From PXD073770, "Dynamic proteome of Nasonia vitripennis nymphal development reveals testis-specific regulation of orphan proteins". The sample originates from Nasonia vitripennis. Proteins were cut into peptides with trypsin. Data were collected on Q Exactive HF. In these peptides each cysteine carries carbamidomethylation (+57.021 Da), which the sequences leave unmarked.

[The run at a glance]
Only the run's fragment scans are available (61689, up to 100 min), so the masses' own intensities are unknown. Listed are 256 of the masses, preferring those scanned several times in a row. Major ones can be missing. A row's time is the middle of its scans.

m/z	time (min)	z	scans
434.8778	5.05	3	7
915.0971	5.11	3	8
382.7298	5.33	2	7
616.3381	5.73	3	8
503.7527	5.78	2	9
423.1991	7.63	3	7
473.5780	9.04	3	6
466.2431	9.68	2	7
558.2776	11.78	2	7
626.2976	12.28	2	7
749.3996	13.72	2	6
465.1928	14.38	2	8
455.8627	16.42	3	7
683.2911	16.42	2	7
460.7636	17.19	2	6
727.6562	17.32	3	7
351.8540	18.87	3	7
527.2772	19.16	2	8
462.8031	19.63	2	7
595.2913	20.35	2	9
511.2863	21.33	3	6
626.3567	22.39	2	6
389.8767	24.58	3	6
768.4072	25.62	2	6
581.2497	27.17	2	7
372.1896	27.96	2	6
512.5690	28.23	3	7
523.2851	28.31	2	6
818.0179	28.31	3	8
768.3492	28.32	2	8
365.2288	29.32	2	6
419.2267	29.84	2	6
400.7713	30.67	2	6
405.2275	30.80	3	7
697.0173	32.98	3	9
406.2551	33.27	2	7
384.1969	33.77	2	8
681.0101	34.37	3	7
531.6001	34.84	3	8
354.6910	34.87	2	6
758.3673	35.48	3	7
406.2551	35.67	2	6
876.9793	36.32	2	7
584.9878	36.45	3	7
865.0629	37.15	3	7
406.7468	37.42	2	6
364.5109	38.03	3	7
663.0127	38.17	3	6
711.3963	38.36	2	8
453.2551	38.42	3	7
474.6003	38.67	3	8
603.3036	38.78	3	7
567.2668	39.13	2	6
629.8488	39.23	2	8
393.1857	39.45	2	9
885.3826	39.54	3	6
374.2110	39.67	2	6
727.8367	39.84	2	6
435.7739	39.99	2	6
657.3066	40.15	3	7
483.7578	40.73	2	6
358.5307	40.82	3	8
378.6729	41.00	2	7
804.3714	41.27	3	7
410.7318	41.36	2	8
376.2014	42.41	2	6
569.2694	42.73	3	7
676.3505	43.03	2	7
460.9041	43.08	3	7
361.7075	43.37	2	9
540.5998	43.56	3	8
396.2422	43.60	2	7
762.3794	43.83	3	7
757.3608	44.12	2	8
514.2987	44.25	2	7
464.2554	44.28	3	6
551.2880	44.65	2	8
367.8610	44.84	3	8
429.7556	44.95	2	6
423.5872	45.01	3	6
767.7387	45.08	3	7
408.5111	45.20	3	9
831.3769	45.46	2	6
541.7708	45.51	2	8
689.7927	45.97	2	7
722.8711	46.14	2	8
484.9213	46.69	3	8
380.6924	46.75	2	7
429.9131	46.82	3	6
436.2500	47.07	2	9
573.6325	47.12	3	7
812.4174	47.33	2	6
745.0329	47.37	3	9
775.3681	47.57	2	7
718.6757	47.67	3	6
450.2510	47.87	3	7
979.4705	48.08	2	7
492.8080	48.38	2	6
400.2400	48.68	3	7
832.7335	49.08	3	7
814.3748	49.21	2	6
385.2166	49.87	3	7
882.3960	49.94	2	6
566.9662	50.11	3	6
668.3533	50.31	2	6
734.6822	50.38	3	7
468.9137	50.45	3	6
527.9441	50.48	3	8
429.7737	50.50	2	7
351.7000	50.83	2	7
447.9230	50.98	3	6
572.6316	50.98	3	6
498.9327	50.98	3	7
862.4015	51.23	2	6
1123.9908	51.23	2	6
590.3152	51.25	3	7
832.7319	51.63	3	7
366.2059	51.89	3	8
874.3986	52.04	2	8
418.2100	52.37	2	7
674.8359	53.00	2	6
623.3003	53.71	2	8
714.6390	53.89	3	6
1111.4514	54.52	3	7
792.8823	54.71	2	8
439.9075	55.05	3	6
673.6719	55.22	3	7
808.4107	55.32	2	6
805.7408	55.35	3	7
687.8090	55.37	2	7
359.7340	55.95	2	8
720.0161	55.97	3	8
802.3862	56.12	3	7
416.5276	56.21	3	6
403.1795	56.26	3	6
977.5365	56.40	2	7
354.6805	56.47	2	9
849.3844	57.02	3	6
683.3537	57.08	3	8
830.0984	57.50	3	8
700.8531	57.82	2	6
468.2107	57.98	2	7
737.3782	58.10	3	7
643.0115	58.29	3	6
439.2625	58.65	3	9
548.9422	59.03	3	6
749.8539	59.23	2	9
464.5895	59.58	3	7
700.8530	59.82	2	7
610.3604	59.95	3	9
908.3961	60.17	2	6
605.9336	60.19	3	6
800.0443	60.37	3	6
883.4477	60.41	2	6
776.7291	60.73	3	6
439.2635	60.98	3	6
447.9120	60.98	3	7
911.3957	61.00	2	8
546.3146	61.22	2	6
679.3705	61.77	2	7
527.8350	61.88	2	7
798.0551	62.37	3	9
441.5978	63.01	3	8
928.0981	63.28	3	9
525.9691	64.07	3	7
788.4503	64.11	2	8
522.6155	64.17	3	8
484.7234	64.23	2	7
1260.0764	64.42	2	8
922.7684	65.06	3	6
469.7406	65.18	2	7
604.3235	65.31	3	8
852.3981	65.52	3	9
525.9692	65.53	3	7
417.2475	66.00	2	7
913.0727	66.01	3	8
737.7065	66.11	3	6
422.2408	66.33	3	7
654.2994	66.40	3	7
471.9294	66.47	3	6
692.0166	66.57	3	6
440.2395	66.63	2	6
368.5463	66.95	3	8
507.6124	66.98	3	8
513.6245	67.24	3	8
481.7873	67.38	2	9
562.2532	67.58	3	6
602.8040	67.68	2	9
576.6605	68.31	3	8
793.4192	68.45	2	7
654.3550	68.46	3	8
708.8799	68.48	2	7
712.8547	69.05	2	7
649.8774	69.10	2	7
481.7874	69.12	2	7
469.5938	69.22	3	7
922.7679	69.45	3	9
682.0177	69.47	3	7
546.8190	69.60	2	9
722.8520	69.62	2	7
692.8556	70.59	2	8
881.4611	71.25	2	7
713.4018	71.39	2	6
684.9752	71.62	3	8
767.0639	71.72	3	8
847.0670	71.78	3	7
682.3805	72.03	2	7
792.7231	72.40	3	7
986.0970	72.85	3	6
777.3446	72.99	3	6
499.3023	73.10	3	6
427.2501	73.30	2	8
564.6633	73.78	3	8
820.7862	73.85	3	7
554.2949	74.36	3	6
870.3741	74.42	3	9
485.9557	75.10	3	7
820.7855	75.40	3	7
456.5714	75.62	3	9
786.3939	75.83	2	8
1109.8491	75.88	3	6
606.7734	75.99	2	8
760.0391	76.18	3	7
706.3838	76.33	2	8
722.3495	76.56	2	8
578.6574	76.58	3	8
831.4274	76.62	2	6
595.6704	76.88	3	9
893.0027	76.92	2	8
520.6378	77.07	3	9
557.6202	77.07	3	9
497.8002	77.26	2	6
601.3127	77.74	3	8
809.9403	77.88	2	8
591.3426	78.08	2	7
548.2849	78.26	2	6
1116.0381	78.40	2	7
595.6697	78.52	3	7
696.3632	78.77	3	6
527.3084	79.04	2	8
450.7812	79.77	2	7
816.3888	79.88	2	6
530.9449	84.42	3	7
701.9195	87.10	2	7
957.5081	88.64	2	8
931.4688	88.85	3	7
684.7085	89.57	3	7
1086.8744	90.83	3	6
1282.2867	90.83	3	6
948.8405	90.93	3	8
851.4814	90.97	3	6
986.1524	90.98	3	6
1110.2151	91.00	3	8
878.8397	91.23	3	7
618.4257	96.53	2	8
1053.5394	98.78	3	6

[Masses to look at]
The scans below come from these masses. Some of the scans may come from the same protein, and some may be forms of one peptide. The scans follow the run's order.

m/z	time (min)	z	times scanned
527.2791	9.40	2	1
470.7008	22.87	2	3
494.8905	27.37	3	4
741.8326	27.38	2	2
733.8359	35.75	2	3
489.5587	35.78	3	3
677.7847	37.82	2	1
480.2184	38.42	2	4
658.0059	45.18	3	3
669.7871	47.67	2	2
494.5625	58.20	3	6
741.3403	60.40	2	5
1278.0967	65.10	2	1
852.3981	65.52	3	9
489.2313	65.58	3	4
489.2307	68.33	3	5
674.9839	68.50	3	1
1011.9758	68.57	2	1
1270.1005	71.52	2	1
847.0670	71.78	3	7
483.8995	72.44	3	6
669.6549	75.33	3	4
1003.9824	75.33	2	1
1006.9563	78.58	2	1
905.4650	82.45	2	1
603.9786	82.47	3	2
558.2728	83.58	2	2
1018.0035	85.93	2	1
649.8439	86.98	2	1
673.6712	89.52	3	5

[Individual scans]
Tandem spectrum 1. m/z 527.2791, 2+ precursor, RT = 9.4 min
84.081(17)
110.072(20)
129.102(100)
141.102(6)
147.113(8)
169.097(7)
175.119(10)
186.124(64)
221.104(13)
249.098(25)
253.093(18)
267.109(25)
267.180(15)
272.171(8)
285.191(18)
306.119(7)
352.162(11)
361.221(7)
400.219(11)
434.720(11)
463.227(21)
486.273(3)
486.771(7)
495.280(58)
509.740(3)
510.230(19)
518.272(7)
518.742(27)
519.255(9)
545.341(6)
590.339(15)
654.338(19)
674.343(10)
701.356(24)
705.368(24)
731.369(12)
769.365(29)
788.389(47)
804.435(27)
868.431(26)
ID: GKVDGM(ox)RFK
Match probability: 99%
Peak identities: 84.081 [Imm-K-NH3], 129.102 [y1-H2O], 147.113 [y1], 169.097 [b2-NH3], 186.124 [b2], 267.180 [b3-H2O], 285.191 [b3], 400.219 [b4], 434.720 [y7++], 495.280 [p-CH4SO++], 518.272 [p-H2O++], 590.339 [y5-CH4SO], 654.338 [y5], 705.368 [y6-CH4SO], 769.365 [y6], 804.435 [y7-CH4SO], 868.431 [y7]
Looks chimeric with: EHGGPTDSVR, 2+, precursor 527.75. Ions: 175.119 [y1], 267.109 [b2], 361.221 [y3], 674.343 [y6], 731.369 [y7], 788.389 [y8]

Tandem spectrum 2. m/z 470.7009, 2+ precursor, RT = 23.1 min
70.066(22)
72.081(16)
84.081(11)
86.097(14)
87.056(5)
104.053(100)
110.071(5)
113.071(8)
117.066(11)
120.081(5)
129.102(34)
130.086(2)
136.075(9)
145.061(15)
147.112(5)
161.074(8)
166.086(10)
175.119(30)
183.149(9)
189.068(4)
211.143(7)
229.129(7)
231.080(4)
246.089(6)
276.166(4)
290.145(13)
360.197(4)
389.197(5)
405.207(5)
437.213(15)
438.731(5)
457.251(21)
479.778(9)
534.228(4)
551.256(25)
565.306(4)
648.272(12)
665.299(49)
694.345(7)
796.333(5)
ID: SGMNNFDR
Match probability: 99%
Peak identities: 87.056 [Imm-N], 104.053 [Imm-M], 117.066 [a2], 120.081 [Imm-F], 145.061 [b2], 161.074 [int(GM-CO)], 175.119 [y1], 189.068 [int(GM)], 246.089 [int(MN)], 290.145 [y2], 437.213 [y3], 534.228 [y4-NH3], 551.256 [y4], 648.272 [y5-NH3], 665.299 [y5], 796.333 [y6]

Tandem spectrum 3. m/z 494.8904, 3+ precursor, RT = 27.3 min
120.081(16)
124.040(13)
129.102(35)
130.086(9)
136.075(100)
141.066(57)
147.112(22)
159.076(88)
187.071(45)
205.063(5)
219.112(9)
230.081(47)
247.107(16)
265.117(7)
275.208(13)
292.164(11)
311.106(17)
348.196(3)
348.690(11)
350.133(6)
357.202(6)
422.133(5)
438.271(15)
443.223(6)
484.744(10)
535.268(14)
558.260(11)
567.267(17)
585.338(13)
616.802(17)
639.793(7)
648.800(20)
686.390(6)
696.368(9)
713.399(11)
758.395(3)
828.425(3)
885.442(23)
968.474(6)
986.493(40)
ID: GEYM(ox)TGDQFYKK
Match probability: 99%
Peak identities: 120.081 [Imm-F], 129.102 [y1-H2O], 130.086 [y1-NH3], 136.075 [Imm-Y], 147.112 [y1], 159.076 [a2], 187.071 [b2], 275.208 [y2], 292.164 [int(YK)], 311.106 [int(YM(ox))], 348.690 [y5-NH3++], 350.133 [b3], 357.202 [y5++], 438.271 [y3], 443.223 [y7++], 484.744 [y8-H2O++], 535.268 [y9-CH4SO++], 558.260 [y9-H2O++], 567.267 [y9++], 585.338 [y4], 616.802 [y10-CH4SO++], 639.793 [y10-H2O++], 648.800 [y10++], 696.368 [y5-NH3], 713.399 [y5], 828.425 [y6], 885.442 [y7], 968.474 [y8-H2O], 986.493 [y8]

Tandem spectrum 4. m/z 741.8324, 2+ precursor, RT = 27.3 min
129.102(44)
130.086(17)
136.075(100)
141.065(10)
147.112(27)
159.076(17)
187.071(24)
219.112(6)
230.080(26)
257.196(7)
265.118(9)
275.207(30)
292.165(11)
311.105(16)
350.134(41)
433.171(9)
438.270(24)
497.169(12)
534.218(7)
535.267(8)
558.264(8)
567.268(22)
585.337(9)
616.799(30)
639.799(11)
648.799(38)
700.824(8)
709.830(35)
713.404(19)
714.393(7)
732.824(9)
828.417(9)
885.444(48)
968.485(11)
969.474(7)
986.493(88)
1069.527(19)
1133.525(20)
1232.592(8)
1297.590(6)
Same neutral mass as scan 3, in a different charge state and at about the same time. Shared peaks include scan 3's y3, y4, y5, y6, y7, y8, y9++ and y10++.
ID: GEYM(ox)TGDQFYKK
Match probability: 99%
Peak identities: 129.102 [y1-H2O], 130.086 [y1-NH3], 136.075 [Imm-Y], 147.112 [y1], 159.076 [a2], 187.071 [b2], 257.196 [y2-H2O], 275.207 [y2], 292.165 [int(YK)], 311.105 [int(YM(ox))], 350.134 [b3], 433.171 [b4-CH4SO], 438.270 [y3], 497.169 [b4], 534.218 [b5-CH4SO], 535.267 [y9-CH4SO++], 558.264 [y9-H2O++], 567.268 [y9++], 585.337 [y4], 616.799 [y10-CH4SO++], 639.799 [y10-H2O++], 648.799 [y10++], 709.830 [p-CH4SO++], 713.404 [y5], 732.824 [p-H2O++], 828.417 [y6], 885.444 [y7], 968.485 [y8-H2O], 969.474 [y8-NH3], 986.493 [y8], 1069.527 [y9-CH4SO], 1133.525 [y9], 1232.592 [y10-CH4SO]

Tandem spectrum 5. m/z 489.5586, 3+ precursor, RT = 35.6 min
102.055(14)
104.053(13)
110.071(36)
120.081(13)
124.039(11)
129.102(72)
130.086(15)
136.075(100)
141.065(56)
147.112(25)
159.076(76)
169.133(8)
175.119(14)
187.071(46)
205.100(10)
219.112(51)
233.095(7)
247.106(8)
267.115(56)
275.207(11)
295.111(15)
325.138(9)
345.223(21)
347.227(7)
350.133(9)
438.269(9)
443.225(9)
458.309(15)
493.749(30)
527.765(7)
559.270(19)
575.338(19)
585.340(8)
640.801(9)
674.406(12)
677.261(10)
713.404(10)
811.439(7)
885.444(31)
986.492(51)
Compared with scan 3, the neutral mass is about 16.00 Da lighter. Shared peaks include that scan's b3, y1, y2, y3, y4, y7, y7++ and y8. Shifted by that mass, divided by the ion's charge: scan 3's y9++ to 559.270, y10++ to 640.801.
ID: GEYMTGDQFYKK
Match probability: 99%
Peak identities: 102.055 [Imm-E], 104.053 [Imm-M], 120.081 [Imm-F], 129.102 [y1-H2O], 130.086 [y1-NH3], 136.075 [Imm-Y], 147.112 [y1], 159.076 [a2], 187.071 [b2], 205.100 [int(MT-CO)], 233.095 [int(MT)], 267.115 [int(YM-CO)], 275.207 [y2], 295.111 [int(YM)], 350.133 [b3], 438.269 [y3], 443.225 [y7++], 493.749 [y8++], 559.270 [y9++], 585.340 [y4], 640.801 [y10++], 885.444 [y7], 986.492 [y8]

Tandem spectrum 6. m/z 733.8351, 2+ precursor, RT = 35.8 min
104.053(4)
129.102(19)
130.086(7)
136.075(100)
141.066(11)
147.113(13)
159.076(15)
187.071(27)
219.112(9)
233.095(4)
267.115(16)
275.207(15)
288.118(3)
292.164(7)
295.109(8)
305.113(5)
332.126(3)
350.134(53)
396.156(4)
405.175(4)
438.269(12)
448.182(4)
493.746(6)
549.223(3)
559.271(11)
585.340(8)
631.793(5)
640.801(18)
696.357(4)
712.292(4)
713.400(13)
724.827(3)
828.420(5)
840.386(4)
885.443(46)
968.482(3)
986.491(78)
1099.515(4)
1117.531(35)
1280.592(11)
The same neutral mass as scan 5, in a different charge state and at about the same time. The peaks in common include that scan's y2, y3, y4, y7, y8, y8++, y9++ and y10++.
ID: GEYMTGDQFYKK
Match probability: 99%
Peak identities: 104.053 [Imm-M], 129.102 [y1-H2O], 130.086 [y1-NH3], 136.075 [Imm-Y], 147.113 [y1], 159.076 [a2], 187.071 [b2], 233.095 [int(MT)], 267.115 [int(YM-CO)], 275.207 [y2], 292.164 [int(YK)], 295.109 [int(YM)], 332.126 [b3-H2O], 350.134 [b3], 396.156 [int(YMT)], 438.269 [y3], 448.182 [int(GDQF)], 493.746 [y8++], 559.271 [y9++], 585.340 [y4], 631.793 [y10-H2O++], 640.801 [y10++], 713.400 [y5], 724.827 [p-H2O++], 828.420 [y6], 885.443 [y7], 968.482 [y8-H2O], 986.491 [y8], 1099.515 [y9-H2O], 1117.531 [y9], 1280.592 [y10]

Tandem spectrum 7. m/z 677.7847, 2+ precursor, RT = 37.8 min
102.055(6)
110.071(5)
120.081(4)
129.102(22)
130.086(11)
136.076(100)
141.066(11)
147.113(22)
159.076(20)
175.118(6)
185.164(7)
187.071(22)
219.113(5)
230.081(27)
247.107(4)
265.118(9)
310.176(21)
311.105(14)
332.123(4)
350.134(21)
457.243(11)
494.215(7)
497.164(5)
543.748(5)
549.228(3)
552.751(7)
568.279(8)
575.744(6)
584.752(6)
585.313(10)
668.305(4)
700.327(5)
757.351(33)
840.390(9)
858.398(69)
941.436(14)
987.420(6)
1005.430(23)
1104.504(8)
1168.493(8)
Relative to scan 3, this peptide measures about 128.09 Da lighter. The peaks in common include that scan's b2, b3 and y1. Shifted by that mass: that scan's y3 to 310.176 (y2 here), y4 to 457.243 (y3 here), y6 to 700.327 (y5 here), y7 to 757.351 (y6 here), y8 to 858.398 (y7 here).
ID: GEYM(ox)TGDQFYK
Match probability: 99%
Peak identities: 102.055 [Imm-E], 120.081 [Imm-F], 129.102 [y1-H2O], 130.086 [y1-NH3], 136.076 [Imm-Y], 147.113 [y1], 159.076 [a2], 187.071 [b2], 310.176 [y2], 311.105 [int(YM(ox))], 332.123 [b3-H2O], 350.134 [b3], 457.243 [y3], 494.215 [y8-H2O++], 552.751 [y9-CH4SO++], 568.279 [y4-NH3], 575.744 [y9-H2O++], 584.752 [y9++], 700.327 [y5], 757.351 [y6], 840.390 [y7-H2O], 858.398 [y7], 941.436 [y8-CH4SO], 987.420 [y8-H2O], 1005.430 [y8], 1104.504 [y9-CH4SO], 1168.493 [y9]

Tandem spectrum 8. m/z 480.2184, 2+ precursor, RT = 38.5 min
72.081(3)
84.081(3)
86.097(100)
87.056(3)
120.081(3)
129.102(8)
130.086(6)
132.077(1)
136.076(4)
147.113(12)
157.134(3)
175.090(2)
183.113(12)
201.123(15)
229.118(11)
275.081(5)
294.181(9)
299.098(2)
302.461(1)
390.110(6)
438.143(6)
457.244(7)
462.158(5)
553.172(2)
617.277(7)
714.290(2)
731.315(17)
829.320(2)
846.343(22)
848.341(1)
ID: LDNCYFK
Match probability: 99%
Peak identities: 84.081 [Imm-K-NH3], 86.097 [Imm-L/I], 87.056 [Imm-N], 120.081 [Imm-F], 129.102 [y1-H2O], 130.086 [y1-NH3], 136.076 [Imm-Y], 147.113 [y1], 201.123 [a2], 229.118 [b2], 275.081 [int(NC)], 294.181 [y2], 390.110 [int(DNC)], 438.143 [int(NCY)], 457.244 [y3], 553.172 [int(DNCY)], 617.277 [y4], 714.290 [y5-NH3], 731.315 [y5], 829.320 [y6-NH3], 846.343 [y6]

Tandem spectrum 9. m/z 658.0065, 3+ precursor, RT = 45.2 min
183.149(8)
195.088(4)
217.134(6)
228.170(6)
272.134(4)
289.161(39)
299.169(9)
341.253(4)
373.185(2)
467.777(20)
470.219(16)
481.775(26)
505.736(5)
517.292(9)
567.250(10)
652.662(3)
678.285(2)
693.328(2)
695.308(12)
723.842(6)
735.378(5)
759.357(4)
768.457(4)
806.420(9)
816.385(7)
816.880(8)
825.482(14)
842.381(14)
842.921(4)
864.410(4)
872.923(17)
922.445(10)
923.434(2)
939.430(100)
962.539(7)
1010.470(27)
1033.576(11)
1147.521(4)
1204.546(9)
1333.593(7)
ID: KVLNAIEGHAPFQYDNR
Match probability: 99%
Peak identities: 195.088 [int(GH)], 228.170 [b2], 272.134 [y2-NH3], 289.161 [y2], 299.169 [int(LNA)], 341.253 [b3], 373.185 [int(PFQ)], 470.219 [y7++], 481.775 [b9++], 505.736 [y8++], 517.292 [b10++], 567.250 [y4], 678.285 [y5-NH3], 695.308 [y5], 723.842 [y12++], 759.357 [y13++], 768.457 [b7], 816.385 [y14++], 816.880 [y14++ isotope], 825.482 [b8], 842.381 [y6], 864.410 [y15-NH3++], 872.923 [y15++], 922.445 [y16++], 939.430 [y7], 962.539 [b9], 1010.470 [y8], 1033.576 [b10], 1147.521 [y9], 1204.546 [y10], 1333.593 [y11]

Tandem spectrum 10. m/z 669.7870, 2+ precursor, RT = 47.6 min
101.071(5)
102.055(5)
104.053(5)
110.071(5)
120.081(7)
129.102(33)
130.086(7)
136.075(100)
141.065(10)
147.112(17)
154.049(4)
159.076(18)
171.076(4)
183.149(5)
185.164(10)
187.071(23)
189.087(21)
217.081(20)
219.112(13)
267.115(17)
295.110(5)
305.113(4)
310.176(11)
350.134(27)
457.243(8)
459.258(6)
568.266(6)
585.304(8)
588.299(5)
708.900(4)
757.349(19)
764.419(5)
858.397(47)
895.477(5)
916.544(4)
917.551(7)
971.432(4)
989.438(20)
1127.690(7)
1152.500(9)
Relative to scan 7, the neutral mass is about 16.00 Da lighter. The peaks in common include scan 7's b2, b3, y1, y2, y3, y6 and y7. Moved by the same mass: scan 7's y8 to 989.438, y9 to 1152.500.
ID: GEYMTGDQFYK
Match probability: 99%
Peak identities: 101.071 [Imm-Q], 102.055 [Imm-E], 104.053 [Imm-M], 120.081 [Imm-F], 129.102 [y1-H2O], 130.086 [y1-NH3], 136.075 [Imm-Y], 147.112 [y1], 159.076 [a2], 187.071 [b2], 267.115 [int(YM-CO)], 295.110 [int(YM)], 310.176 [y2], 350.134 [b3], 457.243 [y3], 585.304 [y4], 757.349 [y6], 858.397 [y7], 971.432 [y8-H2O], 989.438 [y8], 1152.500 [y9]

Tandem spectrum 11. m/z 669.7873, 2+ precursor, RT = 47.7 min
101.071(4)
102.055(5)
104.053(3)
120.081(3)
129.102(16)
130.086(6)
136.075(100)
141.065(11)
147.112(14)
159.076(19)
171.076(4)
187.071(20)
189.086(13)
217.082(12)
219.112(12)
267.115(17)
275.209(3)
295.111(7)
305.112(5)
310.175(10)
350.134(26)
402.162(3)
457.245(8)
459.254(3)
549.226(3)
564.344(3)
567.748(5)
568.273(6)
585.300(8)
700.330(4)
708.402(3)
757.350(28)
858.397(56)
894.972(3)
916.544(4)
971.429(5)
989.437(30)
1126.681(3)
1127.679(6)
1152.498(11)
Same precursor as scan 10 and at about the same time. The peaks in common include that scan's y1, y2, y3, y4, y6, y7, y8 and y9.
ID: GEYMTGDQFYK
Match probability: 99%
Peak identities: 101.071 [Imm-Q], 102.055 [Imm-E], 104.053 [Imm-M], 120.081 [Imm-F], 129.102 [y1-H2O], 130.086 [y1-NH3], 136.075 [Imm-Y], 147.112 [y1], 159.076 [a2], 187.071 [b2], 267.115 [int(YM-CO)], 295.111 [int(YM)], 310.175 [y2], 350.134 [b3], 402.162 [int(TGDQ)], 457.245 [y3], 567.748 [y9-H2O++], 568.273 [y4-NH3], 585.300 [y4], 700.330 [y5], 757.350 [y6], 858.397 [y7], 971.429 [y8-H2O], 989.437 [y8], 1152.498 [y9]

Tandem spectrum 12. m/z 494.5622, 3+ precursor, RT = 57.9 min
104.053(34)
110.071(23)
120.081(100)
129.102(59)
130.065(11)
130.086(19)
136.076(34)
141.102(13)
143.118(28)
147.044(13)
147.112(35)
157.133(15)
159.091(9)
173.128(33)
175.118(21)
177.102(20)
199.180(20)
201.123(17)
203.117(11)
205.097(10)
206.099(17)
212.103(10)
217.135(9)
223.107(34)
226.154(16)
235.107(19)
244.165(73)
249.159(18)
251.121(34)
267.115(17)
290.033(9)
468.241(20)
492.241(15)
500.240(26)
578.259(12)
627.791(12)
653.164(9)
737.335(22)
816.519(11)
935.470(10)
ID: MFGFPNHM(ox)M(ox)LPK
Match probability: 50%
Alternatives: M(ox)FGFPNHM(ox)MLPK [25%]; M(ox)FGFPNHMM(ox)LPK [15%]
Peak identities (first sequence): 104.053 [Imm-M], 110.071 [Imm-H], 120.081 [Imm-F], 129.102 [y1-H2O], 130.086 [y1-NH3], 147.112 [y1], 226.154 [y2-H2O], 244.165 [y2], 251.121 [a2], 468.241 [y8-CH4SO++], 500.240 [y8++]

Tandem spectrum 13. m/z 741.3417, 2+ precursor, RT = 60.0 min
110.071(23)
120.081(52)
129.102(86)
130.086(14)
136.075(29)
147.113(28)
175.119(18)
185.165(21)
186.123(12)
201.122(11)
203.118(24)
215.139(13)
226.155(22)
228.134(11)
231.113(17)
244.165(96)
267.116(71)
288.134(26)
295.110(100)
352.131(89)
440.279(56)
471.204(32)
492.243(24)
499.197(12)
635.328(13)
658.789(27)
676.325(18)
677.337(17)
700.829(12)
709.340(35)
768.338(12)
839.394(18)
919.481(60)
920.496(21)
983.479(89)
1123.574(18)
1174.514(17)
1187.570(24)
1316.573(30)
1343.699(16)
ID: M(ox)FGFPNHMM(ox)LPK
Match probability: 60%
Alternatives: M(ox)FGFPNHM(ox)MLPK [40%]
Peak identities (first sequence): 110.071 [Imm-H], 120.081 [Imm-F], 129.102 [y1-H2O], 130.086 [y1-NH3], 147.113 [y1], 226.155 [y2-H2O], 231.113 [b2-CH4SO], 244.165 [y2], 267.116 [a2], 288.134 [b3-CH4SO], 295.110 [b2], 352.131 [b3], 471.204 [a4], 492.243 [y8++], 499.197 [b4], 635.328 [y5], 709.340 [p-CH4SO++], 919.481 [y8-CH4SO], 983.479 [y8], 1123.574 [y10-CH4SO], 1174.514 [b10-CH4SO], 1187.570 [y10]

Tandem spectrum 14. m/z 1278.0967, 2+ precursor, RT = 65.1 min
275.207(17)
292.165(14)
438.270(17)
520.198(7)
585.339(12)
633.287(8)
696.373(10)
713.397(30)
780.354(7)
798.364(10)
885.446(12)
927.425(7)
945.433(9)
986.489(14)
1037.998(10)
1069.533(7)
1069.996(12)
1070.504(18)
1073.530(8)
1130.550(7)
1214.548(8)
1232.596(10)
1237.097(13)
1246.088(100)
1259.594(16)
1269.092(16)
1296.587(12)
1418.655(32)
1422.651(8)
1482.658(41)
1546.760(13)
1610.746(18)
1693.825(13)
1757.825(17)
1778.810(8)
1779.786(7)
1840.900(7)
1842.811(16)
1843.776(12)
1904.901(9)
Relative to scan 4, the neutral mass is about 1072.53 Da heavier. The peaks in common include that scan's y2, y3, y4, y5, y7 and y8. Shifted by that mass: scan 4's b2 to 1259.594 (b11 here), b3 to 1422.651 (b12 here).
ID: LSTDSFFFKGEYM(ox)TGDQFYKK
Match probability: 99%
Peak identities: 275.207 [y2], 292.165 [int(YK)], 438.270 [y3], 585.339 [y4], 633.287 [b6-H2O], 696.373 [y5-NH3], 713.397 [y5], 780.354 [b7-H2O], 798.364 [b7], 885.446 [y7], 927.425 [b8-H2O], 945.433 [b8], 986.489 [y8], 1037.998 [y17-CH4SO++], 1069.533 [y9-CH4SO], 1069.996 [y17++], 1070.504 [y17++ isotope], 1073.530 [b9], 1130.550 [b10], 1232.596 [y10-CH4SO], 1246.088 [p-CH4SO++], 1259.594 [b11], 1269.092 [p-H2O++], 1296.587 [y10], 1418.655 [y12-CH4SO], 1422.651 [b12], 1482.658 [y12], 1546.760 [y13-CH4SO], 1610.746 [y13], 1693.825 [y14-CH4SO], 1757.825 [y14], 1904.901 [y15]

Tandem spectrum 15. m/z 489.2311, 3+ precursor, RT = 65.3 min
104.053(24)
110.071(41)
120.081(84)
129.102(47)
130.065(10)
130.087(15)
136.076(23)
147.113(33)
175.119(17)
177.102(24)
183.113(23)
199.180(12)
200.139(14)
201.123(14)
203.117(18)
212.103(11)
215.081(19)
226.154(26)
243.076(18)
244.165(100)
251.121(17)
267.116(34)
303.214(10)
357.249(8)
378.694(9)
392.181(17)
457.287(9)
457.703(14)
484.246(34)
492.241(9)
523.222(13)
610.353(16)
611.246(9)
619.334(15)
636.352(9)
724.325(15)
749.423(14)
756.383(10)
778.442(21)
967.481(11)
ID: M(ox)FGFPNHMMLPK
Match probability: 99%
Peak identities: 104.053 [Imm-M], 110.071 [Imm-H], 120.081 [Imm-F], 129.102 [y1-H2O], 130.087 [y1-NH3], 147.113 [y1], 212.103 [int(PN)], 226.154 [y2-H2O], 244.165 [y2], 267.116 [a2], 357.249 [y3], 378.694 [y6++], 484.246 [y8++], 611.246 [int(PNHMM)], 619.334 [y5], 724.325 [int(PNHMML)], 756.383 [y6], 967.481 [y8]

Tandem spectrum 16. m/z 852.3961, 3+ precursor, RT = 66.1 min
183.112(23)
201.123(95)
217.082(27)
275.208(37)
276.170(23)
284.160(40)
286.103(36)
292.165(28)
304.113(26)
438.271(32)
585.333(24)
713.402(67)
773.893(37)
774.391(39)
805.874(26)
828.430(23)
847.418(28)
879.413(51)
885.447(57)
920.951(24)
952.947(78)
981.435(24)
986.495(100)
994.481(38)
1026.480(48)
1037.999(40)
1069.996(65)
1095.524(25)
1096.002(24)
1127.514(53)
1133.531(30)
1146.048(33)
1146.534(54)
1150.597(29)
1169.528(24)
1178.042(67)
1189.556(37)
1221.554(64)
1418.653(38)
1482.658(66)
Same neutral mass as scan 14, in a different charge state. Shared peaks include scan 14's y2, y3, y4, y5, y7, y8, y12 and y17++.
ID: LSTDSFFFKGEYM(ox)TGDQFYKK
Match probability: 99%
Peak identities: 183.112 [b2-H2O], 201.123 [b2], 217.082 [int(TD)], 275.208 [y2], 276.170 [int(FK)], 284.160 [b3-H2O], 286.103 [int(STD-H2O)], 292.165 [int(YK)], 304.113 [int(STD)], 438.271 [y3], 585.333 [y4], 713.402 [y5], 805.874 [y13++], 828.430 [y6], 847.418 [y14-CH4SO++], 879.413 [y14++], 885.447 [y7], 920.951 [y15-CH4SO++], 952.947 [y15++], 986.495 [y8], 994.481 [y16-CH4SO++], 1026.480 [y16++], 1037.999 [y17-CH4SO++], 1069.996 [y17++], 1127.514 [y18++], 1133.531 [y9], 1169.528 [y19-NH3++], 1178.042 [y19++], 1189.556 [y20-CH4SO++], 1221.554 [y20++], 1418.653 [y12-CH4SO], 1482.658 [y12]

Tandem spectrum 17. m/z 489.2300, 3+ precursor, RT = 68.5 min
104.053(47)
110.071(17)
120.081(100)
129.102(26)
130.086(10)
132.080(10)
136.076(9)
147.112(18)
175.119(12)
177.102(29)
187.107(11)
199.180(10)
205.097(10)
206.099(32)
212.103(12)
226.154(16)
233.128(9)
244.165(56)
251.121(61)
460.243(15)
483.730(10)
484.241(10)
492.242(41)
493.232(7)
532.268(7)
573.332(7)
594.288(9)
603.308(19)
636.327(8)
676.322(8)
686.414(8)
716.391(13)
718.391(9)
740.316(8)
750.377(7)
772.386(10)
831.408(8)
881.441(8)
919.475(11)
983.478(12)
ID: MFGFPNHM(ox)MLPK
Match probability: 45%
Alternatives: MFGFPNHMM(ox)LPK [40%]
Peak identities (first sequence): 104.053 [Imm-M], 110.071 [Imm-H], 120.081 [Imm-F], 129.102 [y1-H2O], 130.086 [y1-NH3], 147.112 [y1], 177.102 [int(FG-CO)], 205.097 [int(FG)], 212.103 [int(PN)], 226.154 [y2-H2O], 244.165 [y2], 251.121 [a2], 460.243 [y8-CH4SO++], 483.730 [y8-NH3++], 492.242 [y8++], 594.288 [y10++], 740.316 [int(PNHM(ox)ML)], 772.386 [y6], 919.475 [y8-CH4SO], 983.478 [y8]

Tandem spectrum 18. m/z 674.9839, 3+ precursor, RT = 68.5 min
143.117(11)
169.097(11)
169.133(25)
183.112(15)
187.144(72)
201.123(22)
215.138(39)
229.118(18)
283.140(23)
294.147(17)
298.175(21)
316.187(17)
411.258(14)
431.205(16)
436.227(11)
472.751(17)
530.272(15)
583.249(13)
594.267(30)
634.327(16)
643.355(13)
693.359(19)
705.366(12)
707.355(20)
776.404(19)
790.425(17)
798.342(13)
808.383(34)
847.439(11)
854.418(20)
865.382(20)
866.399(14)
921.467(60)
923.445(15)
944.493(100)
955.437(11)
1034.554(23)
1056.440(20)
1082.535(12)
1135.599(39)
ID: LDNCYFKDIFIYHM(ox)K
Match probability: 99%
Peak identities: 201.123 [a2], 229.118 [b2], 294.147 [y2], 431.205 [y3], 530.272 [y4-CH4SO], 594.267 [y4], 643.355 [y5-CH4SO], 707.355 [y5], 790.425 [y6-CH4SO], 854.418 [y6], 955.437 [y14++], 1056.440 [b8], 1082.535 [y8]
Looks chimeric with: TLTIIDSGIGMTK, 2+, precursor 675.37. Ions: 215.138 [b2], 316.187 [b3], 693.359 [y7], 808.383 [y8], 921.467 [y9], 1034.554 [y10], 1135.599 [y11]

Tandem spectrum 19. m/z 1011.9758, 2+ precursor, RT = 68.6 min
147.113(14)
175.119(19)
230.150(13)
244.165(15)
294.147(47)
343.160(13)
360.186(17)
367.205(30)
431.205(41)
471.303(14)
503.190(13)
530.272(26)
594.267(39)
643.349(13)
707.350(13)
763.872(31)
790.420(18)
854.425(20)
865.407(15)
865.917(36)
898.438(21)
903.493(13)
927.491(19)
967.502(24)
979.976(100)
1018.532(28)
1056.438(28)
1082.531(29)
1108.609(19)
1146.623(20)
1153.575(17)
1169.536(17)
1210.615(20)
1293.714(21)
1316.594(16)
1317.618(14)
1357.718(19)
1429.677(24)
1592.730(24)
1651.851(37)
Same neutral mass as scan 18, at another charge and at about the same time. The peaks in common include that scan's b8, y2, y3, y4, y5, y6 and y8.
ID: LDNCYFKDIFIYHM(ox)K
Match probability: 99%
Peak identities: 147.113 [y1], 230.150 [y2-CH4SO], 294.147 [y2], 343.160 [b3], 367.205 [y3-CH4SO], 431.205 [y3], 503.190 [b4], 530.272 [y4-CH4SO], 594.267 [y4], 707.350 [y5], 790.420 [y6-CH4SO], 854.425 [y6], 865.407 [b13++], 967.502 [y7], 979.976 [p-CH4SO++], 1018.532 [y8-CH4SO], 1056.438 [b8], 1082.531 [y8], 1146.623 [y9-CH4SO], 1169.536 [b9], 1210.615 [y9], 1316.594 [b10], 1429.677 [b11], 1592.730 [b12]

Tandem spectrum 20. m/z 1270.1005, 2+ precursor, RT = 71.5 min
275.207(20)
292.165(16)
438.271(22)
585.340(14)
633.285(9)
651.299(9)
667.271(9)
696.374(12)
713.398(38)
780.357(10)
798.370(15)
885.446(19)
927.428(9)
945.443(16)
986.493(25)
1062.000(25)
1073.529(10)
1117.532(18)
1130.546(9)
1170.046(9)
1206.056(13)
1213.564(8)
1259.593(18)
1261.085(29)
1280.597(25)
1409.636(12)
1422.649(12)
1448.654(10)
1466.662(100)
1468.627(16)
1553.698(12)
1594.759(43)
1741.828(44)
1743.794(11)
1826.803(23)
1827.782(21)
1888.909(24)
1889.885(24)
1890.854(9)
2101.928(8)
Relative to scan 16, this peptide measures about 15.98 Da lighter. The peaks in common include scan 16's y2, y3, y4, y5, y7 and y8. Moved by the same mass, divided by the ion's charge: that scan's y9 to 1117.532, y12 to 1466.662, y17++ to 1062.000, y19++ to 1170.046, y20++ to 1213.564.
ID: LSTDSFFFKGEYMTGDQFYKK
Match probability: 99%
Peak identities: 275.207 [y2], 292.165 [int(YK)], 438.271 [y3], 585.340 [y4], 633.285 [b6-H2O], 651.299 [b6], 696.374 [y5-NH3], 713.398 [y5], 780.357 [b7-H2O], 798.370 [b7], 885.446 [y7], 927.428 [b8-H2O], 945.443 [b8], 986.493 [y8], 1062.000 [y17++], 1073.529 [b9], 1117.532 [y9], 1130.546 [b10], 1170.046 [y19++], 1213.564 [y20++], 1259.593 [b11], 1261.085 [p-H2O++], 1280.597 [y10], 1409.636 [y11], 1422.649 [b12], 1448.654 [y12-H2O], 1466.662 [y12], 1553.698 [b13], 1594.759 [y13], 1741.828 [y14], 1826.803 [b16], 1888.909 [y15], 2101.928 [b18]

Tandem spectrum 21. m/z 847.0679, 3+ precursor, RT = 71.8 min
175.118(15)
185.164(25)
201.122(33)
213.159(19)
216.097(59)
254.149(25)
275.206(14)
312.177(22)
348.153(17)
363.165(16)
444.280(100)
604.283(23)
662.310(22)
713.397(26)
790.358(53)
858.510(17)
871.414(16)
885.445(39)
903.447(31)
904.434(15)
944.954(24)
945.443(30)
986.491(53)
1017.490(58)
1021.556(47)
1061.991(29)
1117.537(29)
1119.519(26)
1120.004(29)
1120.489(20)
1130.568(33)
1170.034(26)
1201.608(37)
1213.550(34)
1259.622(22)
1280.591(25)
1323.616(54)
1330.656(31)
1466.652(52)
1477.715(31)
The same neutral mass as scan 20, in a different charge state and at about the same time. Recurring here: scan 20's y7, y8, y9, y10, y12, y17++, y19++ and y20++.
ID: LSTDSFFFKGEYMTGDQFYKK
Match probability: 99%
Peak identities: 201.122 [b2], 275.206 [y2], 713.397 [y5], 871.414 [y14++], 885.445 [y7], 944.954 [y15++], 945.443 [b8], 986.491 [y8], 1061.991 [y17++], 1117.537 [y9], 1119.519 [y18++], 1130.568 [b10], 1170.034 [y19++], 1213.550 [y20++], 1280.591 [y10], 1466.652 [y12]

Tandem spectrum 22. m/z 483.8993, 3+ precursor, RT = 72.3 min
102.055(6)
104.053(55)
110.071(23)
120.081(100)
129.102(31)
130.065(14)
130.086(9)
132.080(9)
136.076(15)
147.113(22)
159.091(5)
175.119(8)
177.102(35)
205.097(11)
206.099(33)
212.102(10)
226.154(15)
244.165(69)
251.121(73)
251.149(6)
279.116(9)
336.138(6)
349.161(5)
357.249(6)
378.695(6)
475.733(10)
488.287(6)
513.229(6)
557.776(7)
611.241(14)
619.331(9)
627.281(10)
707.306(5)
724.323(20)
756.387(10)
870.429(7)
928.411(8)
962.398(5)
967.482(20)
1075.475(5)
Compared with scan 15, this peptide measures about 16.00 Da lighter. Shared peaks include scan 15's y1, y2, y3, y5, y6, y6++ and y8.
ID: MFGFPNHMMLPK
Match probability: 99%
Peak identities: 104.053 [Imm-M], 110.071 [Imm-H], 120.081 [Imm-F], 129.102 [y1-H2O], 130.086 [y1-NH3], 147.113 [y1], 177.102 [int(FG-CO)], 205.097 [int(FG)], 212.102 [int(PN)], 226.154 [y2-H2O], 244.165 [y2], 251.121 [a2], 279.116 [b2], 336.138 [b3], 349.161 [int(PNH)], 357.249 [y3], 378.695 [y6++], 475.733 [y8-NH3++], 488.287 [y4], 513.229 [int(HMML)], 557.776 [y9++], 611.241 [int(PNHMM)], 619.331 [y5], 724.323 [int(PNHMML)], 756.387 [y6], 870.429 [y7], 962.398 [b8], 967.482 [y8]

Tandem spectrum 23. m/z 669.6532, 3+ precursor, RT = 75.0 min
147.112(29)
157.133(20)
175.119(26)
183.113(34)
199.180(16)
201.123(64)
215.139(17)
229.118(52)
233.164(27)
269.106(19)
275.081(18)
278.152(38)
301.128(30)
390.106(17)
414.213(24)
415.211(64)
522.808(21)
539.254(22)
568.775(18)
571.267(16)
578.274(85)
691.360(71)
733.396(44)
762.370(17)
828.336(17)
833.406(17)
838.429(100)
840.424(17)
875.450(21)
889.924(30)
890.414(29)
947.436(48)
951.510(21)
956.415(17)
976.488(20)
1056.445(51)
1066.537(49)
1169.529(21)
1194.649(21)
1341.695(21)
Compared with scan 18, this peptide measures about 15.99 Da lighter. Recurring here: scan 18's b2 and b8. Moved by the same mass: that scan's y2 to 278.152, y3 to 415.211, y4 to 578.274, y5 to 691.360, y6 to 838.429.
ID: LDNCYFKDIFIYHMK
Match probability: 99%
Peak identities: 147.112 [y1], 201.123 [a2], 229.118 [b2], 269.106 [int(HM)], 275.081 [int(NC)], 278.152 [y2], 301.128 [int(YH)], 390.106 [int(DNC)], 414.213 [int(IYH)], 415.211 [y3], 578.274 [y4], 691.360 [y5], 838.429 [y6], 889.924 [y13++], 947.436 [y14++], 951.510 [y7], 1056.445 [b8], 1066.537 [y8], 1169.529 [b9], 1341.695 [y10]

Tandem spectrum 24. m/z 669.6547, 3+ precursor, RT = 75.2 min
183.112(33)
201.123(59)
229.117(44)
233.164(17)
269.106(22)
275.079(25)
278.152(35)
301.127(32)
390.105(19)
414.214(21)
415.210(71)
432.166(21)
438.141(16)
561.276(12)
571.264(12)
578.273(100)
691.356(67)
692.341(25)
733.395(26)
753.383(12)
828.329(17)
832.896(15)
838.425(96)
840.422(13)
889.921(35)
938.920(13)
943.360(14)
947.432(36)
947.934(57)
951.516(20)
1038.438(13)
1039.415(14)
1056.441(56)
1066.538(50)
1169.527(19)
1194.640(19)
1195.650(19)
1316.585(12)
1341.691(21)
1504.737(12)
The same precursor as scan 23 and at about the same time. The peaks in common include that scan's y4, y5, y6, y7, y8, y10, y13++ and y14++.
ID: LDNCYFKDIFIYHMK
Match probability: 99%
Peak identities: 201.123 [a2], 229.117 [b2], 269.106 [int(HM)], 275.079 [int(NC)], 278.152 [y2], 301.127 [int(YH)], 390.105 [int(DNC)], 414.214 [int(IYH)], 415.210 [y3], 432.166 [int(YHM)], 438.141 [int(NCY)], 561.276 [int(FIYH)], 578.273 [y4], 691.356 [y5], 832.896 [y12++], 838.425 [y6], 889.921 [y13++], 938.920 [y14-NH3++], 947.432 [y14++], 947.934 [y14++ isotope], 951.516 [y7], 1038.438 [b8-H2O], 1039.415 [b8-NH3], 1056.441 [b8], 1066.538 [y8], 1169.527 [b9], 1194.640 [y9], 1195.650 [y9 isotope], 1316.585 [b10], 1341.691 [y10]

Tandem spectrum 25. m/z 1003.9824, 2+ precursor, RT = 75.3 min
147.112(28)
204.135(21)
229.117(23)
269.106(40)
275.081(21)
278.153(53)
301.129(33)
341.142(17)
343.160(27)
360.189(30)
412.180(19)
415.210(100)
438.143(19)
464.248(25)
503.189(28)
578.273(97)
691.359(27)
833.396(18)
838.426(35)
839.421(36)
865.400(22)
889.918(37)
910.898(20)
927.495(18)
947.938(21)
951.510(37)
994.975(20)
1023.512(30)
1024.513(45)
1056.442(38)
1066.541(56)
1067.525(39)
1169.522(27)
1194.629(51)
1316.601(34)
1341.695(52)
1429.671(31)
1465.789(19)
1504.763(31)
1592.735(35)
The same neutral mass as scan 24, at another charge and at about the same time. Shared peaks include that scan's y4, y5, y6, y7, y8, y9, y10 and y13++.
ID: LDNCYFKDIFIYHMK
Match probability: 99%
Peak identities: 147.112 [y1], 229.117 [b2], 269.106 [int(HM)], 275.081 [int(NC)], 278.153 [y2], 301.129 [int(YH)], 343.160 [b3], 415.210 [y3], 438.143 [int(NCY)], 503.189 [b4], 578.273 [y4], 691.359 [y5], 838.426 [y6], 865.400 [b13++], 889.918 [y13++], 951.510 [y7], 994.975 [p-H2O++], 1056.442 [b8], 1066.541 [y8], 1169.522 [b9], 1194.629 [y9], 1316.601 [b10], 1341.695 [y10], 1429.671 [b11], 1504.763 [y11], 1592.735 [b12]

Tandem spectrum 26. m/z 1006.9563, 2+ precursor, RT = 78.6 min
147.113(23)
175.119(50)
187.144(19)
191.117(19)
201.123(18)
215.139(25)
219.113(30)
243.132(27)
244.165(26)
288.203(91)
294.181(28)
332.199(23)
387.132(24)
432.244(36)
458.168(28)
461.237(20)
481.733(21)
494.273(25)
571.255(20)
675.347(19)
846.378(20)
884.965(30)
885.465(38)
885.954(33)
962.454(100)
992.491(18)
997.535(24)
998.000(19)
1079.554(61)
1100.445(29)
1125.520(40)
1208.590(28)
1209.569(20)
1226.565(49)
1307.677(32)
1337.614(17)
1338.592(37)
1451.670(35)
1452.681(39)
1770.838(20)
ID: SGMNNFDRLSTDSFFFK
Match probability: 60%
Alternatives: other [40%]
Peak identities: 147.113 [y1], 294.181 [y2], 675.347 [y5], 1338.592 [b12]

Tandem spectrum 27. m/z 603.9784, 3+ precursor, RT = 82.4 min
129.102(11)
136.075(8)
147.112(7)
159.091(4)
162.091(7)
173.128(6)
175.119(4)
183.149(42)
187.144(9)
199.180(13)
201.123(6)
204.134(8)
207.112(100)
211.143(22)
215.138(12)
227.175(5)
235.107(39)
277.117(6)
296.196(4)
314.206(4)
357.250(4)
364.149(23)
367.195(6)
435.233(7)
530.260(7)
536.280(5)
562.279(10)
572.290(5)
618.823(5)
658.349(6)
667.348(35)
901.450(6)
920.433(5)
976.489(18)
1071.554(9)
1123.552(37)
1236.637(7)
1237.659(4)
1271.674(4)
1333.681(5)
ID: SFELPIFGNFKYYGK
Match probability: 99%
Peak identities: 129.102 [y1-H2O], 136.075 [Imm-Y], 147.112 [y1], 183.149 [int(LP-CO)], 204.134 [y2], 207.112 [a2], 211.143 [int(LP)], 235.107 [b2], 277.117 [int(FE)], 364.149 [b3], 367.195 [y3], 530.260 [y4], 562.279 [y9++], 618.823 [y10++], 658.349 [y5], 667.348 [y11++], 976.489 [y8], 1123.552 [y9], 1236.637 [y10], 1333.681 [y11]

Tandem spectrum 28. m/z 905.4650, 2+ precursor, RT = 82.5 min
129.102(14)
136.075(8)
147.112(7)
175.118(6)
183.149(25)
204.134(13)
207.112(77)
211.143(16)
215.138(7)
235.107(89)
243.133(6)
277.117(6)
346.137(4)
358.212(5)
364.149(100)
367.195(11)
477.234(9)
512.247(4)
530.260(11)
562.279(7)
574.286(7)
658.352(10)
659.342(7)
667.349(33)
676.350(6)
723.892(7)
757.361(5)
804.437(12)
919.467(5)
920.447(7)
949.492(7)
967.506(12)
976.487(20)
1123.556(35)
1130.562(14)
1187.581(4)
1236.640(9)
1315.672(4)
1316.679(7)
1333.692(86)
The same neutral mass as scan 27, at another charge and at about the same time. Recurring here: scan 27's y4, y5, y8, y9, y9++, y10, y11 and y11++.
ID: SFELPIFGNFKYYGK
Match probability: 99%
Peak identities: 129.102 [y1-H2O], 136.075 [Imm-Y], 147.112 [y1], 183.149 [int(LP-CO)], 204.134 [y2], 207.112 [a2], 211.143 [int(LP)], 215.138 [int(EL-CO)], 235.107 [b2], 243.133 [int(EL)], 277.117 [int(FE)], 346.137 [b3-H2O], 358.212 [int(PIF)], 364.149 [b3], 367.195 [y3], 477.234 [b4], 512.247 [y4-H2O], 530.260 [y4], 562.279 [y9++], 574.286 [b5], 658.352 [y5], 667.349 [y11++], 723.892 [y12++], 919.467 [y7], 976.487 [y8], 1123.556 [y9], 1236.640 [y10], 1333.692 [y11]

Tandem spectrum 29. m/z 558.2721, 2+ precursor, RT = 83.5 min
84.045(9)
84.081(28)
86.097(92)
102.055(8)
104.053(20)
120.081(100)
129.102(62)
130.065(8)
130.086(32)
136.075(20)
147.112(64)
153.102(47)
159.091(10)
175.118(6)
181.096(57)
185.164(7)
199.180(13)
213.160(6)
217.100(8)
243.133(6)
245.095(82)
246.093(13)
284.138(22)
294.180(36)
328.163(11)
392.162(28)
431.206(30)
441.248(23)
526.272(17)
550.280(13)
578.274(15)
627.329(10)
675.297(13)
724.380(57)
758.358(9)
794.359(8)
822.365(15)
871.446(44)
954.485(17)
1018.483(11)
ID: PM(ox)FPWFFK
Match probability: 99%
Peak identities: 84.081 [Imm-K-NH3], 104.053 [Imm-M], 120.081 [Imm-F], 129.102 [y1-H2O], 130.086 [y1-NH3], 147.112 [y1], 159.091 [Imm-W], 181.096 [b2-CH4SO], 217.100 [a2], 245.095 [b2], 284.138 [int(PW)], 294.180 [y2], 328.163 [b3-CH4SO], 392.162 [b3], 431.206 [int(FPW)], 441.248 [y3], 526.272 [p-CH4SO++], 578.274 [int(FPWF)], 627.329 [y4], 675.297 [b5], 724.380 [y5], 822.365 [b6], 871.446 [y6], 954.485 [y7-CH4SO], 1018.483 [y7]

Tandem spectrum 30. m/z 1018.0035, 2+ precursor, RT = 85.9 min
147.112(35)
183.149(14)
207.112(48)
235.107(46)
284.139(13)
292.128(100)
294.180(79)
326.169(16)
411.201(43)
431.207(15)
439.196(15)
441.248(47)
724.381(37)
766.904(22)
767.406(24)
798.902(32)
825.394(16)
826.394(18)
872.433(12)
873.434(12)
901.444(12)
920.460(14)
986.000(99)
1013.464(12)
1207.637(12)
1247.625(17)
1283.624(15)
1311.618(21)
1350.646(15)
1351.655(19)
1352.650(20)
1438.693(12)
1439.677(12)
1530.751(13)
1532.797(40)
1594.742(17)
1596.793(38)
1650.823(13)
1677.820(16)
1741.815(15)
Relative to scan 29, this peptide measures about 919.46 Da heavier. The peaks in common include scan 29's y1, y2, y3 and y5. Moved by the same mass: that scan's b3 to 1311.618 (b11 here), b5 to 1594.742 (b13 here), b6 to 1741.815 (b14 here).
ID: SFGFPLDRPM(ox)FPWFFK
Match probability: 99%
Peak identities: 147.112 [y1], 207.112 [a2], 235.107 [b2], 284.139 [int(PW)], 292.128 [b3], 294.180 [y2], 326.169 [int(PLD)], 411.201 [a4], 431.207 [int(FPW)], 439.196 [b4], 441.248 [y3], 724.381 [y5], 766.904 [y12-CH4SO++], 767.406 [y12-CH4SO++ isotope], 798.902 [y12++], 872.433 [y13++], 920.460 [b8], 986.000 [p-CH4SO++], 1207.637 [y9-CH4SO], 1247.625 [b11-CH4SO], 1283.624 [a11], 1311.618 [b11], 1530.751 [b13-CH4SO], 1532.797 [y12-CH4SO], 1594.742 [b13], 1596.793 [y12], 1677.820 [b14-CH4SO], 1741.815 [b14]

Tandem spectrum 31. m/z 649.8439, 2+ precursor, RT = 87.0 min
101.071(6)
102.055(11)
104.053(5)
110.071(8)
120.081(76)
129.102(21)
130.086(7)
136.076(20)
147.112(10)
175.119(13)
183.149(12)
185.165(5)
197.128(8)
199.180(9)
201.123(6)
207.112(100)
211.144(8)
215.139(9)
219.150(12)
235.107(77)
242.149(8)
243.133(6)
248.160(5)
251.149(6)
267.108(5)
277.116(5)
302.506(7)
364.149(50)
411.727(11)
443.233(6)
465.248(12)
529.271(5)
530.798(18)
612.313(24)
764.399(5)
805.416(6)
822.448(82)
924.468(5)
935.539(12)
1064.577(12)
Compared with scan 27, this peptide measures about 511.24 Da lighter. Shared peaks include scan 27's b2, b3 and y1. Moved by the same mass, divided by the ion's charge: scan 27's y8 to 465.248 (y4 here), y9 to 612.313 (y5 here), y11 to 822.448 (y7 here), y11++ to 411.727 (y7++ here).
ID: SFELPIFGNFK
Match probability: 99%
Peak identities: 102.055 [Imm-E], 120.081 [Imm-F], 129.102 [y1-H2O], 130.086 [y1-NH3], 147.112 [y1], 183.149 [int(LP-CO)], 207.112 [a2], 211.144 [int(LP)], 215.139 [int(EL-CO)], 235.107 [b2], 243.133 [int(EL)], 277.116 [int(FE)], 364.149 [b3], 411.727 [y7++], 465.248 [y4], 529.271 [int(PIFGN)], 612.313 [y5], 805.416 [y7-NH3], 822.448 [y7], 935.539 [y8], 1064.577 [y9]

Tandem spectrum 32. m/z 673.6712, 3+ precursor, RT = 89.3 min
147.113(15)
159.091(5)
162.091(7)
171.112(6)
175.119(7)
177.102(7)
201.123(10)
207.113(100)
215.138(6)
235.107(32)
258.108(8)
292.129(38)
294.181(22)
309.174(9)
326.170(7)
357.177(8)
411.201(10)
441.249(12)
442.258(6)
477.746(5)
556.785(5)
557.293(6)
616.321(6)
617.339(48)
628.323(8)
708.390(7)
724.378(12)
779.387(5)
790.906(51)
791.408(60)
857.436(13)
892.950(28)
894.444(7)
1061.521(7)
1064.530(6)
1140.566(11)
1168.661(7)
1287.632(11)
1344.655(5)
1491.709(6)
Compared with scan 30, this peptide measures about 16.00 Da lighter. Shared peaks include that scan's b2, b3, y1, y2, y3 and y5. Shifted by that mass, divided by the ion's charge: scan 30's y12++ to 790.906.
ID: SFGFPLDRPMFPWFFK
Match probability: 99%
Peak identities: 147.113 [y1], 159.091 [Imm-W], 207.113 [a2], 235.107 [b2], 292.129 [b3], 294.181 [y2], 326.170 [int(PLD)], 441.249 [y3], 628.323 [y9++], 724.378 [y5], 790.906 [y12++], 791.408 [y12++ isotope], 892.950 [y14++]

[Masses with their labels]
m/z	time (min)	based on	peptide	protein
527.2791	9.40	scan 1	GKVDGM(ox)RFK	Uncharacterized protein (A0A7M7IX93)
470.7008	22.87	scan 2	SGMNNFDR	Uncharacterized protein (A0A7M7IX93)
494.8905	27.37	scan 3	GEYM(ox)TGDQFYKK	Uncharacterized protein (A0A7M7IX93)
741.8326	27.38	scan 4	GEYM(ox)TGDQFYKK	Uncharacterized protein (A0A7M7IX93)
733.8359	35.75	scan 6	GEYMTGDQFYKK	Uncharacterized protein (A0A7M7IX93)
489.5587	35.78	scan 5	GEYMTGDQFYKK	Uncharacterized protein (A0A7M7IX93)
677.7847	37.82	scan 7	GEYM(ox)TGDQFYK	Uncharacterized protein (A0A7M7IX93)
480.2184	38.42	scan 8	LDNCYFK	Uncharacterized protein (A0A7M7IX93)
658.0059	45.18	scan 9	KVLNAIEGHAPFQYDNR	Uncharacterized protein (A0A7M7IX93)
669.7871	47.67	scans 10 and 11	GEYMTGDQFYK	Uncharacterized protein (A0A7M7IX93)
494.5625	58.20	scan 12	MFGFPNHM(ox)M(ox)LPK (site uncertain)	Uncharacterized protein (A0A7M7IX93)
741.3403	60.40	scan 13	M(ox)FGFPNHMM(ox)LPK (site uncertain)	Uncharacterized protein (A0A7M7IX93)
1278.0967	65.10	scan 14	LSTDSFFFKGEYM(ox)TGDQFYKK	Uncharacterized protein (A0A7M7IX93)
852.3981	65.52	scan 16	LSTDSFFFKGEYM(ox)TGDQFYKK	Uncharacterized protein (A0A7M7IX93)
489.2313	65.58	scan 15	M(ox)FGFPNHMMLPK	Uncharacterized protein (A0A7M7IX93)
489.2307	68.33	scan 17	MFGFPNHM(ox)MLPK (site uncertain)	Uncharacterized protein (A0A7M7IX93)
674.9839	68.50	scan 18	LDNCYFKDIFIYHM(ox)K	Uncharacterized protein (A0A7M7IX93)
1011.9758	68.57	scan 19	LDNCYFKDIFIYHM(ox)K	Uncharacterized protein (A0A7M7IX93)
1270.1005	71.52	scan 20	LSTDSFFFKGEYMTGDQFYKK	Uncharacterized protein (A0A7M7IX93)
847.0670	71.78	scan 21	LSTDSFFFKGEYMTGDQFYKK	Uncharacterized protein (A0A7M7IX93)
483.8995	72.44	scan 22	MFGFPNHMMLPK	Uncharacterized protein (A0A7M7IX93)
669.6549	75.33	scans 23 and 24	LDNCYFKDIFIYHMK	Uncharacterized protein (A0A7M7IX93)
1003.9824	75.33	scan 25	LDNCYFKDIFIYHMK	Uncharacterized protein (A0A7M7IX93)
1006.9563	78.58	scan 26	SGMNNFDRLSTDSFFFK (uncertain)	Uncharacterized protein (A0A7M7IX93), if the peptide is right
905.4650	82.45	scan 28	SFELPIFGNFKYYGK	Uncharacterized protein (A0A7M7IX93)
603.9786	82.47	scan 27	SFELPIFGNFKYYGK	Uncharacterized protein (A0A7M7IX93)
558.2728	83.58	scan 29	PM(ox)FPWFFK	Uncharacterized protein (A0A7M7IX93)
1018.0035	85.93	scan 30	SFGFPLDRPM(ox)FPWFFK	Uncharacterized protein (A0A7M7IX93)
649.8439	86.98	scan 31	SFELPIFGNFK	Uncharacterized protein (A0A7M7IX93)
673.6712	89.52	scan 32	SFGFPLDRPMFPWFFK	Uncharacterized protein (A0A7M7IX93)

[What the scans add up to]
- Scans 1, 2, 3, 4, 5, 6, 7, 8, 9, 10, 11, 12, 13, 14, 15, 16, 17, 18, 19, 20, 21, 22, 23, 24, 25, 27, 28, 29, 30, 31 and 32: 13 peptides of Uncharacterized protein (A0A7M7IX93). These scans cover residues 565-630 and 643-688 of its 698 residues. Scan 26 may belong here too.